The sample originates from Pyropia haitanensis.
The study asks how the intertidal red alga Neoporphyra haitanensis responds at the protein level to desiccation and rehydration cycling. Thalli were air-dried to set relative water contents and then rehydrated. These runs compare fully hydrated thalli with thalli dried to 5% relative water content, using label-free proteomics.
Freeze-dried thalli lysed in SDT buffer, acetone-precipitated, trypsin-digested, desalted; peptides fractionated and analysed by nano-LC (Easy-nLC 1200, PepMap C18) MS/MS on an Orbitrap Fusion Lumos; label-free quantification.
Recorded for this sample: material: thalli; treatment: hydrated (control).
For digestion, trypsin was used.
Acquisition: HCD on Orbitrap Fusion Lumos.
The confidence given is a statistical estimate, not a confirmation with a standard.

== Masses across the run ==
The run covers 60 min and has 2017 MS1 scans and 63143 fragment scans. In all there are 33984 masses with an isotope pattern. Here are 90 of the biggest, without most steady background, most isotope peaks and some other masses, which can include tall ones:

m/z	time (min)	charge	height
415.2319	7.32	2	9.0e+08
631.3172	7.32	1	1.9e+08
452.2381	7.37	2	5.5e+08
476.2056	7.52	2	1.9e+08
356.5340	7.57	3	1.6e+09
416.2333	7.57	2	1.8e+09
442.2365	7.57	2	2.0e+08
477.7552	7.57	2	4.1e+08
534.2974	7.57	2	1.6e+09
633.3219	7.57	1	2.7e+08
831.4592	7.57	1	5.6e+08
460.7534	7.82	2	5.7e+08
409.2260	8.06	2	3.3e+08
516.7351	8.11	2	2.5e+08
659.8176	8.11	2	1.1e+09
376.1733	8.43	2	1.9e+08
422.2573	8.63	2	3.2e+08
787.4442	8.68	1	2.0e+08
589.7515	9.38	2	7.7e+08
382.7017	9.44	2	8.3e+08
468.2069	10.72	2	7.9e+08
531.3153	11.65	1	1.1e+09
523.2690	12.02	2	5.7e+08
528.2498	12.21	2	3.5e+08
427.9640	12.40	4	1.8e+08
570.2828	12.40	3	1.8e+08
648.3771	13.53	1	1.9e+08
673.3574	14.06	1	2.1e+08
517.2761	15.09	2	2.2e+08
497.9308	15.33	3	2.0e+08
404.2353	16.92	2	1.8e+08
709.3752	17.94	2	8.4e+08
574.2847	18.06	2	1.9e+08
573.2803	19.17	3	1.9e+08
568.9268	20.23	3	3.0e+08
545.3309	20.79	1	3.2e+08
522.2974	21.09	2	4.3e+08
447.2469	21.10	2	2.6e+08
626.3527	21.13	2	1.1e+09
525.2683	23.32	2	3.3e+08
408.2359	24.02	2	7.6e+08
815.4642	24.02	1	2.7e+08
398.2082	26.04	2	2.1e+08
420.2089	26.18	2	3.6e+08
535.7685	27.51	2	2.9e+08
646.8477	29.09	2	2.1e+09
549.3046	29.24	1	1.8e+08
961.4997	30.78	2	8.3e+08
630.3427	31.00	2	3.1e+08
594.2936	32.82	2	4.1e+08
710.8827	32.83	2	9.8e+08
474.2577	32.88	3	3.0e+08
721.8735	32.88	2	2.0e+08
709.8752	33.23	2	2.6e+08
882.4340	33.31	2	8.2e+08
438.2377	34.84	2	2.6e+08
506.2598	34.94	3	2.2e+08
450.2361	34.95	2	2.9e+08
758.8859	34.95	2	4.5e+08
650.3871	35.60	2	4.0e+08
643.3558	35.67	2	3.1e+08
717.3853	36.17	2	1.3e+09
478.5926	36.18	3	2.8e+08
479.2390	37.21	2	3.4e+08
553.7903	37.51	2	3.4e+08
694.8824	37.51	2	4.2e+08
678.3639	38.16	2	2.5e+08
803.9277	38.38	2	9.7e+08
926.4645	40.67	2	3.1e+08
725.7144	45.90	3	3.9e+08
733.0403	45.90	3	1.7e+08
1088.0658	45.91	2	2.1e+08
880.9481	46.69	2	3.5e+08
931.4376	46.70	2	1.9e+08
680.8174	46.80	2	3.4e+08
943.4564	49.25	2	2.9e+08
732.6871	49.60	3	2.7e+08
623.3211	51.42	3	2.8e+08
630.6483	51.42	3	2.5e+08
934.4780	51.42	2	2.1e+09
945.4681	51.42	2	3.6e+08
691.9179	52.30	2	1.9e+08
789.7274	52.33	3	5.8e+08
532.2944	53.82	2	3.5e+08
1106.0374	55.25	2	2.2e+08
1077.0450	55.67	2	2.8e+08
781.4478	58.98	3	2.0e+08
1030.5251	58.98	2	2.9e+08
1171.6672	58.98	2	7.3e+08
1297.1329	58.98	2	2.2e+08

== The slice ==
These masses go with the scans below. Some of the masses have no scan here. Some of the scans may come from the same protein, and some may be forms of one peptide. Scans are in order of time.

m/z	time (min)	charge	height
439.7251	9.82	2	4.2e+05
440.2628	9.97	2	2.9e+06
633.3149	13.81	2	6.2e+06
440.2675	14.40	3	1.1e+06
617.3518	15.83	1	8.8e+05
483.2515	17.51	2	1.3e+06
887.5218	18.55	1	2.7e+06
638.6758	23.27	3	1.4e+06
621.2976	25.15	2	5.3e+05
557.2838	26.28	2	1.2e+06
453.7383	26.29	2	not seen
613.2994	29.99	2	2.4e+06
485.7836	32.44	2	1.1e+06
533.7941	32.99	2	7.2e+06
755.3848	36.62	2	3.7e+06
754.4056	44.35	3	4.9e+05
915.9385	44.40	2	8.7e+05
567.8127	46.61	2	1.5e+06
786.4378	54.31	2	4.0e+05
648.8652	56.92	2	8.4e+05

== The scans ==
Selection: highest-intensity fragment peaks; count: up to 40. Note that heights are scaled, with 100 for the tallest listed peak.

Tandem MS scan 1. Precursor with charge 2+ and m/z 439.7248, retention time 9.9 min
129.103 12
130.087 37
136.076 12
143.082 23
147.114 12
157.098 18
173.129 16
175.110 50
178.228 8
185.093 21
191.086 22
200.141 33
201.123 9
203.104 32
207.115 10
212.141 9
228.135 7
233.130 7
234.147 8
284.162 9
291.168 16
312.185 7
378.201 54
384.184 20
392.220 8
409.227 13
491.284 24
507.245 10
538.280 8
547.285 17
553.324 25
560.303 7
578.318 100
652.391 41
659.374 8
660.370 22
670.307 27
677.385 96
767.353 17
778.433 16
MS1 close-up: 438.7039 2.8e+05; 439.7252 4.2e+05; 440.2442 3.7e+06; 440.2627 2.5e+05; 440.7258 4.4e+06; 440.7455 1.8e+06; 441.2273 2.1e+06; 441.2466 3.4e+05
Interpreted peaks: {"y1 +K": 147.114, "y6": 547.285, "y7 +L": 660.370, "y1-H2O": 129.103, "y1-NH3": 130.087, "y2-H2O": 200.141, "y2-NH3": 201.123, "a2": 191.086}
Proposed peptide: SMLTNGGAK [highly likely]
Source protein: Small ribosomal subunit protein bS6c (rps6, M9PR07, Pyropia haitanensis)
Likely also present: TTVSISGSK, 2+, precursor 440.24. Ions: b2 203.104, y2 234.147, y3 291.168, y4 378.201, y5 491.284, y6 578.318, y7 677.385, y8 778.433

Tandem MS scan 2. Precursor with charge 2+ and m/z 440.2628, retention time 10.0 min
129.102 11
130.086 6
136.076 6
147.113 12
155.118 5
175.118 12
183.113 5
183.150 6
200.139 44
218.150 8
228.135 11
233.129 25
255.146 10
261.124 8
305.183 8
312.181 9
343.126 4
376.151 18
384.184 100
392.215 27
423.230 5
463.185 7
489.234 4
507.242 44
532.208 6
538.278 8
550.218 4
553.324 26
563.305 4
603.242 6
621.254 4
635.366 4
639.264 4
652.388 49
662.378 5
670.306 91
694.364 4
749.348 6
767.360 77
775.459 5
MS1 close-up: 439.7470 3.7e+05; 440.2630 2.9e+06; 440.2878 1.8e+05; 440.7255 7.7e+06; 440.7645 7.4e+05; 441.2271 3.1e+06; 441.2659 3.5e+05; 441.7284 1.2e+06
Interpreted peaks: {"y1 +R": 175.118, "y2 +H": 312.181, "y4 +LQ": 553.324, "y5 +V": 652.388, "b2 +NI": 228.135, "y5-NH3": 635.366, "a2": 200.139}
Proposed peptide: NIVLQHR [more likely than not]
Source protein: Small ribosomal subunit protein bS6c (rps6, M9PR07, Pyropia haitanensis), if the peptide is right

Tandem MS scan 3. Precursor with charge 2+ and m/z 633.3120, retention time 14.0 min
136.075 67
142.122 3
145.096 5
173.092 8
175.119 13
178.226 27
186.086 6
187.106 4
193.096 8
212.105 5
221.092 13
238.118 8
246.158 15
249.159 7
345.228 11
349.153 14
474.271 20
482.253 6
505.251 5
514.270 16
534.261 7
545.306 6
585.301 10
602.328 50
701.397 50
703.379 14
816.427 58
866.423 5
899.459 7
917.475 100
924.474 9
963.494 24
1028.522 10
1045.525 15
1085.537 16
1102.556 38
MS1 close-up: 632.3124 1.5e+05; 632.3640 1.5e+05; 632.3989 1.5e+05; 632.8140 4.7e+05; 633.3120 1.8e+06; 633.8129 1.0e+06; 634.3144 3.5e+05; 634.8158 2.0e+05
Interpreted peaks: {"y1 +R": 175.119, "y2 +A": 246.158, "y3 +V": 345.228, "y4 +E": 474.271, "y5 +Q": 602.328, "y6 +V": 701.397, "y7 +D": 816.427, "y8 +T": 917.475, "y9 +Q": 1045.525, "y10 +G": 1102.556, "b2 +YG": 221.092, "b3 +Q": 349.153, "y5-NH3": 585.301, "y8-H2O": 899.459, "y9-NH3": 1028.522, "y9-H2O 2+": 514.270, "y10-NH3": 1085.537, "a2": 193.096, "imm(Y)": 136.075}
Proposed peptide: YGQTDVQEVAR [almost certain]
Source protein: Small ribosomal subunit protein uS2c (rps2, M9PRR0, Pyropia haitanensis)

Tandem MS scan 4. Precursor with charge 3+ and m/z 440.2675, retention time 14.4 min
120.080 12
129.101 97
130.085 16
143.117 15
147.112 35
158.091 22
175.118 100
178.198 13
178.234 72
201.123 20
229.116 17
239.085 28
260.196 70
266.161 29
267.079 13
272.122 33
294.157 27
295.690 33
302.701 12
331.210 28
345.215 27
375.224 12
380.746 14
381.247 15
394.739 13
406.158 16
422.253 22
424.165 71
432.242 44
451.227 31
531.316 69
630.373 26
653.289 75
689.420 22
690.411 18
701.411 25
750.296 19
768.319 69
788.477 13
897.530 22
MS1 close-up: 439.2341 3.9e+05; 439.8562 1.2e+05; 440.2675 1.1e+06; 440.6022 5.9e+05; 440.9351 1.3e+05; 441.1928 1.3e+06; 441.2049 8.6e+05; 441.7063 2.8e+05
Interpreted peaks: {"y1 +K": 147.112, "y2 +L": 260.196, "y3 +D": 375.224, "y4 +G": 432.242, "y5 +V": 531.316, "y5 2+": 266.161, "y6 +V": 630.373, "y7 +A": 701.411, "y9 +PV": 897.530, "b3 +GVH": 294.157, "b4 +K": 422.253, "b7 +PVA": 689.420, "b7 2+": 345.215, "b8 +V": 788.477, "b8 2+": 394.739, "y1-NH3": 130.085, "a2": 129.101, "internal-DL-CO": 201.123, "internal-DL": 229.116, "internal-VGD": 272.122}
Proposed peptide: GVHKPVAVVGDLK [almost certain]
Source protein: Uncharacterized protein (I4F81_005499, A0ACC3BZB2, Pyropia yezoensis)

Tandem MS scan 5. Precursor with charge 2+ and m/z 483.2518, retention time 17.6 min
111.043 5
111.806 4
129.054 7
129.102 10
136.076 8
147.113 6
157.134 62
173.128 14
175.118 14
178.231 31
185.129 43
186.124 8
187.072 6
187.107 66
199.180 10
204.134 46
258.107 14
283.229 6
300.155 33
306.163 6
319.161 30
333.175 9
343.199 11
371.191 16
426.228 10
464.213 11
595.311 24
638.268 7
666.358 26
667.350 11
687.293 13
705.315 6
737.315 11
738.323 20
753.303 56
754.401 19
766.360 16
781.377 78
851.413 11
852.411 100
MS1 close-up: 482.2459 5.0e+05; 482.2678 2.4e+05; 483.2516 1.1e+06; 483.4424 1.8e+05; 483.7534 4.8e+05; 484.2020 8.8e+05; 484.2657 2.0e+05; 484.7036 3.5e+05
Interpreted peaks: {"y1 +K": 147.113, "y2 +G": 204.134, "y3 +D": 319.161, "y5 +IY": 595.311, "y7 +DA": 781.377, "y8 +A": 852.411, "b2 +IA": 185.129, "b3 +D": 300.155, "b4 +A": 371.191, "y1-H2O": 129.102, "y2-H2O": 186.124, "y2-NH3": 187.107, "y4-H2O": 464.213, "a2": 157.134, "a4": 343.199, "internal-AD": 187.072, "internal-ADA": 258.107, "imm(Y)": 136.076}
Proposed peptide: IADAIYDGK [almost certain]
Source protein: Small ribosomal subunit protein uS2c (rps2, M9PRR0, Pyropia haitanensis)

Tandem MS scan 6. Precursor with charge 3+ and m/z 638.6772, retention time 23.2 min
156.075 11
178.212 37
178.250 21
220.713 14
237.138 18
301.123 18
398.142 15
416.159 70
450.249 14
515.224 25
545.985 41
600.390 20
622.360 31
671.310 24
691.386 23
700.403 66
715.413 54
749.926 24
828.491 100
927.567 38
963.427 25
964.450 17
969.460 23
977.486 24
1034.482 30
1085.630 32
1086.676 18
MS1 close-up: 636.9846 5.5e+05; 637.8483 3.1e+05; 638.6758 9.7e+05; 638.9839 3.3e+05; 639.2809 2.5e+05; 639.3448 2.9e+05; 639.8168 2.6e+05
Interpreted peaks: {"y5": 600.390, "y6 +D": 715.413, "y7 +I": 828.491, "y8 +V": 927.567, "y10 +GT": 1085.630, "y12 2+ +GT": 622.360, "y14 2+ +GV": 700.403, "y15 2+ +V": 749.926, "b3 +YDH": 416.159, "b4 +V": 515.224, "b6 +GV": 671.310, "y14-H2O 2+": 691.386, "b3-H2O": 398.142, "b10-H2O": 969.460, "internal-HV": 237.138}
Proposed peptide: YDHVGVGTGTVIDRPSIK [highly likely]
Source protein: Uncharacterized protein (I4F81_003665, A0ACC3BUE5, Pyropia yezoensis)

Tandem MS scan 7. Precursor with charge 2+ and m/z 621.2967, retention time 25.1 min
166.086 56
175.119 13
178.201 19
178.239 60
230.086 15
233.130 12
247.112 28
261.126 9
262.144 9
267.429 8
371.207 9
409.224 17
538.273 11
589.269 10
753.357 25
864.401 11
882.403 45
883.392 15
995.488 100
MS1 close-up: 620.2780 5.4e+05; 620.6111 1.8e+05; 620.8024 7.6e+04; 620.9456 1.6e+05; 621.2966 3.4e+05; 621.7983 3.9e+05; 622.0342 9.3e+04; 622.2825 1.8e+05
Interpreted peaks: {"y1 +R": 175.119, "y4 +FES": 538.273, "y6 +NT": 753.357, "y7 +E": 882.403, "y8 +L": 995.488, "b2 +VM[Oxidation]": 247.112, "y7-H2O": 864.401, "internal-M[Oxidation]L": 261.126}
Proposed peptide: VM[Oxidation]LENTFESR [highly likely]
Source protein: Uncharacterized protein (I4F81_005496, A0ACC3BYI8, Pyropia yezoensis)

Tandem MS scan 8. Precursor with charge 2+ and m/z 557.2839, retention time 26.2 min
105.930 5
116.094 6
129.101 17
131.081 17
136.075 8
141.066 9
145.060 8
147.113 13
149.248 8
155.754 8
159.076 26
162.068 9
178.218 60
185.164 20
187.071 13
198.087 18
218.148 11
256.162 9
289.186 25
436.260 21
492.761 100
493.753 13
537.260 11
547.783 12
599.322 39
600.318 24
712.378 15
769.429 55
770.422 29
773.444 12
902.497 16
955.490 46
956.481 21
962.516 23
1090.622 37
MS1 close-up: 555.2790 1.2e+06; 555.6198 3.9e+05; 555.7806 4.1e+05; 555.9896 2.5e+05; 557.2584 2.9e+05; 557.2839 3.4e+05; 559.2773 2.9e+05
Interpreted peaks: {"y1 +K": 147.113, "y2 +A": 218.148, "y3 +A": 289.186, "y4 +F": 436.260, "y5 +Y": 599.322, "y7 +GI": 769.429, "y9 +GE": 955.490, "b2 +AS": 159.076, "y1-H2O": 129.101, "b2-H2O": 141.066, "b3-H2O": 198.087, "a2": 131.081, "imm(Y)": 136.075}
Proposed peptide: ASGEGIYFAAK [almost certain]
Source protein: Uncharacterized protein (I4F81_003665, A0ACC3BUE5, Pyropia yezoensis)

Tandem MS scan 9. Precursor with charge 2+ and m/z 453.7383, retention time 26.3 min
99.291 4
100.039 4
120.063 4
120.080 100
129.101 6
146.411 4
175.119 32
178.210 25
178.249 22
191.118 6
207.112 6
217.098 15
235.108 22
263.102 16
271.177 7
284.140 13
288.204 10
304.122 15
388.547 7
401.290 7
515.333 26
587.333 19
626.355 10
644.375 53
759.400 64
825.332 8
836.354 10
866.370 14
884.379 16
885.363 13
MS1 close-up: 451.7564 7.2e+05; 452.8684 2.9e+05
Interpreted peaks: {"y1 +R": 175.119, "y2 +I": 288.204, "y3 +I": 401.290, "y4 +N": 515.333, "y5 +E": 644.375, "y6 +D": 759.400, "b2 +FD": 263.102, "y2-NH3": 271.177, "y5-H2O": 626.355, "a2": 235.108, "imm(F)": 120.080}
Proposed peptide: FDENIIR [almost certain]
Source protein: Small ribosomal subunit protein bS6c (rps6, M9PR07, Pyropia haitanensis)

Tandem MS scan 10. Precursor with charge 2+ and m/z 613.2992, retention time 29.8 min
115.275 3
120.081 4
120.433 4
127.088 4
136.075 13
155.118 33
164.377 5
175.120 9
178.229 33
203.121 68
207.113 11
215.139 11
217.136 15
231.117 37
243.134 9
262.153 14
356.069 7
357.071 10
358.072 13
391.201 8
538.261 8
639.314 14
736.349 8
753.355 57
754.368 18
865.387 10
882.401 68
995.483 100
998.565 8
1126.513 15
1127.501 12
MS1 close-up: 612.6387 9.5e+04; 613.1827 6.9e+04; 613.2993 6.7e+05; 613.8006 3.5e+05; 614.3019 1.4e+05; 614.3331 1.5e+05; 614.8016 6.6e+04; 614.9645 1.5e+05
Compared with scan 7, this peptide measures about 15.99 Da lighter. The peaks in common include that scan's y1, y4, y6, y7 and y8. Shifted by that mass: scan 7's b2 to 231.117.
Interpreted peaks: {"y1 +R": 175.120, "y2 +S": 262.153, "y4 +FE": 538.261, "y5 +T": 639.314, "y6 +N": 753.355, "y7 +E": 882.401, "y8 +L": 995.483, "b2 +VM": 231.117, "a2": 203.121, "internal-LE-CO": 215.139, "internal-LE": 243.134, "imm(F)": 120.081}
Proposed peptide: VMLENTFESR [almost certain]
Source protein: Uncharacterized protein (I4F81_005496, A0ACC3BYI8, Pyropia yezoensis)

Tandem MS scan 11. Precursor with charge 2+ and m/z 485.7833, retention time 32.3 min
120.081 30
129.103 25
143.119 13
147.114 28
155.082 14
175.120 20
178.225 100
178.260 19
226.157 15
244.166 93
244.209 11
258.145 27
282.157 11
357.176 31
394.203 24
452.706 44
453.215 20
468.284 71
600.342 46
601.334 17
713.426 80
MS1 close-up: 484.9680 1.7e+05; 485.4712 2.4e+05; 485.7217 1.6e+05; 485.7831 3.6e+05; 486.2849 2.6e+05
Interpreted peaks: {"y1 +K": 147.114, "y2 +P": 244.166, "y5 +DQL": 600.342, "y6 +I": 713.426, "b3 +SGI": 258.145, "y1-H2O": 129.103, "y2-H2O": 226.157, "y4-NH3": 468.284}
Proposed peptide: SGIIDQLPK [highly likely]
Source protein: Small ribosomal subunit protein uS2c (rps2, M9PRR0, Pyropia haitanensis)

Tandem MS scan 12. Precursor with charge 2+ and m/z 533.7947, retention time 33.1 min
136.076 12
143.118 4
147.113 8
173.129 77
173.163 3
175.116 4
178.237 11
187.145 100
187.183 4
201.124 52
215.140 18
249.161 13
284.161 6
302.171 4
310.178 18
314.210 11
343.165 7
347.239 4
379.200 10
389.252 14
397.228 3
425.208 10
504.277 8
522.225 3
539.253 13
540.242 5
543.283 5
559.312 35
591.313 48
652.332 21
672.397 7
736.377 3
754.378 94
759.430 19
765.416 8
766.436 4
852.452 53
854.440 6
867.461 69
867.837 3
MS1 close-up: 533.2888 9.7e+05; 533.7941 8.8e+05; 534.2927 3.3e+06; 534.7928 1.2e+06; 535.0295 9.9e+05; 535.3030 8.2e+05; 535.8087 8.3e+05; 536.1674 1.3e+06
Interpreted peaks: {"y1 +K": 147.113, "y2 +Y": 310.178, "y3 +D": 425.208, "y4 +N": 539.253, "y5 +I": 652.332, "y6 +I": 765.416, "y7 +S": 852.452, "b2 +TL": 215.140, "b3 +S": 302.171, "y4-NH3": 522.225, "b3-H2O": 284.161, "a2": 187.145, "internal-LSI": 314.210, "internal-IND": 343.165, "imm(Y)": 136.076}
Proposed peptide: TLSIINDYK [almost certain]
Source protein: Small ribosomal subunit protein bS6c (rps6, M9PR07, Pyropia haitanensis)

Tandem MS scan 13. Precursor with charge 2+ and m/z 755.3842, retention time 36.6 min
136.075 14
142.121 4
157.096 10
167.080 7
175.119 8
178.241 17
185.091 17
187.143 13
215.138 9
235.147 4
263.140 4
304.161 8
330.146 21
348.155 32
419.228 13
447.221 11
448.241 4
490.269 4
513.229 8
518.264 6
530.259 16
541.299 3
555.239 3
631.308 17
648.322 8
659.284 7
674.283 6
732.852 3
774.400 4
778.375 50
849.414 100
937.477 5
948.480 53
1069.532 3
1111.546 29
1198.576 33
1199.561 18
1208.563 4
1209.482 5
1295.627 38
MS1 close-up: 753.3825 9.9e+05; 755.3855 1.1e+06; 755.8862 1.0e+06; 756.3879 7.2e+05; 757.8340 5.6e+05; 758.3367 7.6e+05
Interpreted peaks: {"y1 +R": 175.119, "y2 +E": 304.161, "y4 +PE": 530.259, "y5 +T": 631.308, "y6 +F": 778.375, "y7 +A": 849.414, "y8 +V": 948.480, "y9 +Y": 1111.546, "y10 +S": 1198.576, "y11 +P": 1295.627, "y11 2+": 648.322, "b2 +IT": 215.138, "y4-NH3": 513.229, "a2": 187.143, "internal-PS-CO": 157.096, "internal-PS-H2O": 167.080, "internal-PS": 185.091, "internal-YV-CO": 235.147, "internal-YV": 263.140, "internal-PSY-H2O": 330.146, "internal-PSY": 348.155, "internal-VAFT": 419.228, "internal-PSYVA": 518.264, "imm(Y)": 136.075}
Proposed peptide: ITPSYVAFTPEER [almost certain]
Source protein: Endoplasmic reticulum-localizing HSP70 protein (NyBiP1, A0AA86J4Q4, Pyropia yezoensis)

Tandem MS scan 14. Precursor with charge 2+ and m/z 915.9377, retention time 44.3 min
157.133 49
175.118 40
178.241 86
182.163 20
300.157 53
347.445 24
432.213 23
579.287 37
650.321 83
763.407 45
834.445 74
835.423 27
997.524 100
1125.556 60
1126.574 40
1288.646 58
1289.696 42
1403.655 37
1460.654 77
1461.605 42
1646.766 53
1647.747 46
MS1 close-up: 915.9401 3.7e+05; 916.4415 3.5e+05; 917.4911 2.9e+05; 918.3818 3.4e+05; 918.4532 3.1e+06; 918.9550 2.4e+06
Interpreted peaks: {"y1 +R": 175.118, "y3 +QE": 432.213, "y4 +F": 579.287, "y5 +A": 650.321, "y6 +I": 763.407, "y7 +A": 834.445, "y8 +Y": 997.524, "y9 +Q": 1125.556, "y10 +Y": 1288.646, "y11 +D": 1403.655, "y12 +G": 1460.654, "y14 +DA": 1646.766, "b3 +AID": 300.157, "a2": 157.133}
Proposed peptide: AIDAGDYQYAIAFQER [almost certain]
Source protein: Uncharacterized protein (I4F81_003665, A0ACC3BUE5, Pyropia yezoensis)

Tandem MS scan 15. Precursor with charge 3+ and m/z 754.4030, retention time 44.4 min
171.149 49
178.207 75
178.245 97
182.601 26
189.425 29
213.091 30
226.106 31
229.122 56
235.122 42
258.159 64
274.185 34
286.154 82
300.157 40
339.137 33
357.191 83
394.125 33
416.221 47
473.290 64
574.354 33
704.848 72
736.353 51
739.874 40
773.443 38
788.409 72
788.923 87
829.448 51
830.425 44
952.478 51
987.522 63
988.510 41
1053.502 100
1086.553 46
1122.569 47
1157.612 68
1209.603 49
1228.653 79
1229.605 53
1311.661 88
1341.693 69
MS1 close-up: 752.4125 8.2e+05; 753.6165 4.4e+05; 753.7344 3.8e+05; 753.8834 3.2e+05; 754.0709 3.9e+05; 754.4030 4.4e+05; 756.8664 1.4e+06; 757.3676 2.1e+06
Interpreted peaks: {"y5": 473.290, "y9": 829.448, "y11 +QE": 1086.553, "y14 +LAA": 1341.693, "y16 2+ +PH": 788.409, "y20 2+": 987.522, "b2 +VW": 286.154, "b3 +A": 357.191, "a2": 258.159, "internal-AID": 300.157}
Proposed peptide: VWAVVEPHLAAQEGAIDGAVAR as its M+2 isotope [highly likely]
Source protein: Uncharacterized protein (I4F81_010518, A0ACC3CCM5, Pyropia yezoensis)

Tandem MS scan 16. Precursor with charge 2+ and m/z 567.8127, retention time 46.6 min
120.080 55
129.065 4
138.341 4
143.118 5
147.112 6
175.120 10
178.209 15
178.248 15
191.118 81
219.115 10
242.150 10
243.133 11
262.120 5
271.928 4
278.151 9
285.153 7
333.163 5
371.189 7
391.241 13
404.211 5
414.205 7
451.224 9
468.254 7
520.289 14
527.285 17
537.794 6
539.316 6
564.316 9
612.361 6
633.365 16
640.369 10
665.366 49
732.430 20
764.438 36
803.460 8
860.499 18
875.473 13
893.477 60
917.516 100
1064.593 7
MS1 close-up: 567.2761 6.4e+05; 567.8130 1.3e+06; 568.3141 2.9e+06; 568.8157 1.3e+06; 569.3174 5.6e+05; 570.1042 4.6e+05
Interpreted peaks: {"y1 +R": 175.120, "y3 +FE": 451.224, "y4 +L": 564.316, "y5 +T": 665.366, "y6 +V": 764.438, "y7 +E": 893.477, "b2 +AG": 129.065, "b3 +I": 242.150, "b4 +E": 371.189, "y7-H2O": 875.473, "imm(F)": 120.080}
Proposed peptide: AGIEVTLFER [almost certain]
Source protein: Uncharacterized protein (I4F81_003665, A0ACC3BUE5, Pyropia yezoensis)

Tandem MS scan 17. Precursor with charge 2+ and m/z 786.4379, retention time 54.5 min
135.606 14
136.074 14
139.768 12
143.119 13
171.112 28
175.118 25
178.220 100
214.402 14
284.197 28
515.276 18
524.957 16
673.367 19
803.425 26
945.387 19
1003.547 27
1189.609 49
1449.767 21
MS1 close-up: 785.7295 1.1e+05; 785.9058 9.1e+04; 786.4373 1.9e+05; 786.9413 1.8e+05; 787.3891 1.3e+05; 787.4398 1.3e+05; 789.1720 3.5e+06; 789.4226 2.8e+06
Interpreted peaks: {"y1 +R": 175.118, "y7": 803.425, "y9 +TV": 1003.547, "y11 +DA": 1189.609, "b2 +AV": 171.112, "b3 +L": 284.197, "a2": 143.119}
Proposed peptide: AVLVDATVLATLDDR [highly likely]
Source protein: Uncharacterized protein (I4F81_009058, A0ACC3C8M3, Pyropia yezoensis)

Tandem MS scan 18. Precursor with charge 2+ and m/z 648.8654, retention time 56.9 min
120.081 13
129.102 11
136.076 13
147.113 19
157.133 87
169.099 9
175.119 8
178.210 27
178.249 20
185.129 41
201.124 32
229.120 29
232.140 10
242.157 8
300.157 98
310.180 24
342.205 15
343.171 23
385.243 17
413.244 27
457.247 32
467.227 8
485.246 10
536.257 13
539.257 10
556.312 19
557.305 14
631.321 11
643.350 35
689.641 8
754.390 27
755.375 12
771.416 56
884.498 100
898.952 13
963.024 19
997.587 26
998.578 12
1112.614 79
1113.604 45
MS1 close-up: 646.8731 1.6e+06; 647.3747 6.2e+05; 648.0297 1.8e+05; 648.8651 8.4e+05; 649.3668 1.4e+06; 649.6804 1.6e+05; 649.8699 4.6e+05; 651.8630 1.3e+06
Interpreted peaks: {"y1 +K": 147.113, "y2 +Y": 310.180, "y3 +F": 457.247, "y4 +V": 556.312, "y5 +S": 643.350, "y6 +Q": 771.416, "y7 +L": 884.498, "y8 +I": 997.587, "y9 +D": 1112.614, "b2 +AL": 185.129, "b3 +D": 300.157, "b4 +I": 413.244, "y1-H2O": 129.102, "y6-NH3": 754.390, "a2": 157.133, "internal-LD-CO": 201.124, "internal-LD": 229.120, "internal-LDI": 342.205, "imm(F)": 120.081, "imm(Y)": 136.076}
Proposed peptide: ALDILQSVFYK [almost certain]
Source protein: Uncharacterized protein (I4F81_003665, A0ACC3BUE5, Pyropia yezoensis)

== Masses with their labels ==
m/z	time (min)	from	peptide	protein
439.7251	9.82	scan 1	SMLTNGGAK	rps6
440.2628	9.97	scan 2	NIVLQHR (uncertain)	rps6, if the peptide is right
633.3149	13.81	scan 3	YGQTDVQEVAR	rps2
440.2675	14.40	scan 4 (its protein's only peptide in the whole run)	GVHKPVAVVGDLK	Uncharacterized protein (A0ACC3BZB2) (rests on one peptide)
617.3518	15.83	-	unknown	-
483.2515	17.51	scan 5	IADAIYDGK	rps2
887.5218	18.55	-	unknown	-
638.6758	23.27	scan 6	YDHVGVGTGTVIDRPSIK	Uncharacterized protein (A0ACC3BUE5)
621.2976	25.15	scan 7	VM[Oxidation]LENTFESR	Uncharacterized protein (A0ACC3BYI8)
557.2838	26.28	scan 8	ASGEGIYFAAK	Uncharacterized protein (A0ACC3BUE5)
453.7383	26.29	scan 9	FDENIIR	rps6
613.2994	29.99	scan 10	VMLENTFESR	Uncharacterized protein (A0ACC3BYI8)
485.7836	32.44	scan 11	SGIIDQLPK	rps2
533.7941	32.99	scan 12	TLSIINDYK	rps6
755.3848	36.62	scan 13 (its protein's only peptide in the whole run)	ITPSYVAFTPEER	NyBiP1 (rests on one peptide)
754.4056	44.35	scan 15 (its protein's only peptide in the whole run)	VWAVVEPHLAAQEGAIDGAVAR as its M+2 isotope	Uncharacterized protein (A0ACC3CCM5) (rests on one peptide)
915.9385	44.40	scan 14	AIDAGDYQYAIAFQER	Uncharacterized protein (A0ACC3BUE5)
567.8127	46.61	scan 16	AGIEVTLFER	Uncharacterized protein (A0ACC3BUE5)
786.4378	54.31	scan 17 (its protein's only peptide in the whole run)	AVLVDATVLATLDDR	Uncharacterized protein (A0ACC3C8M3) (rests on one peptide)
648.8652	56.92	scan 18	ALDILQSVFYK	Uncharacterized protein (A0ACC3BUE5)

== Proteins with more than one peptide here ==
- Scans 1, 9 and 12: 3 peptides of Small ribosomal subunit protein bS6c (rps6, M9PR07, Pyropia haitanensis). These scans cover residues 30-47 and 92-98 of its 112 residues. Scan 2 may belong here too.
- Scans 3, 5 and 11: 3 peptides of Small ribosomal subunit protein uS2c (rps2, M9PRR0, Pyropia haitanensis). These scans cover residues 123-131 and 217-236 of its 242 residues.
- Scans 6, 8, 14, 16 and 18: 5 peptides of Uncharacterized protein (I4F81_003665, A0ACC3BUE5, Pyropia yezoensis). These scans cover residues 86-95, 232-247, 282-299, 352-362 and 405-415 of its 477 residues.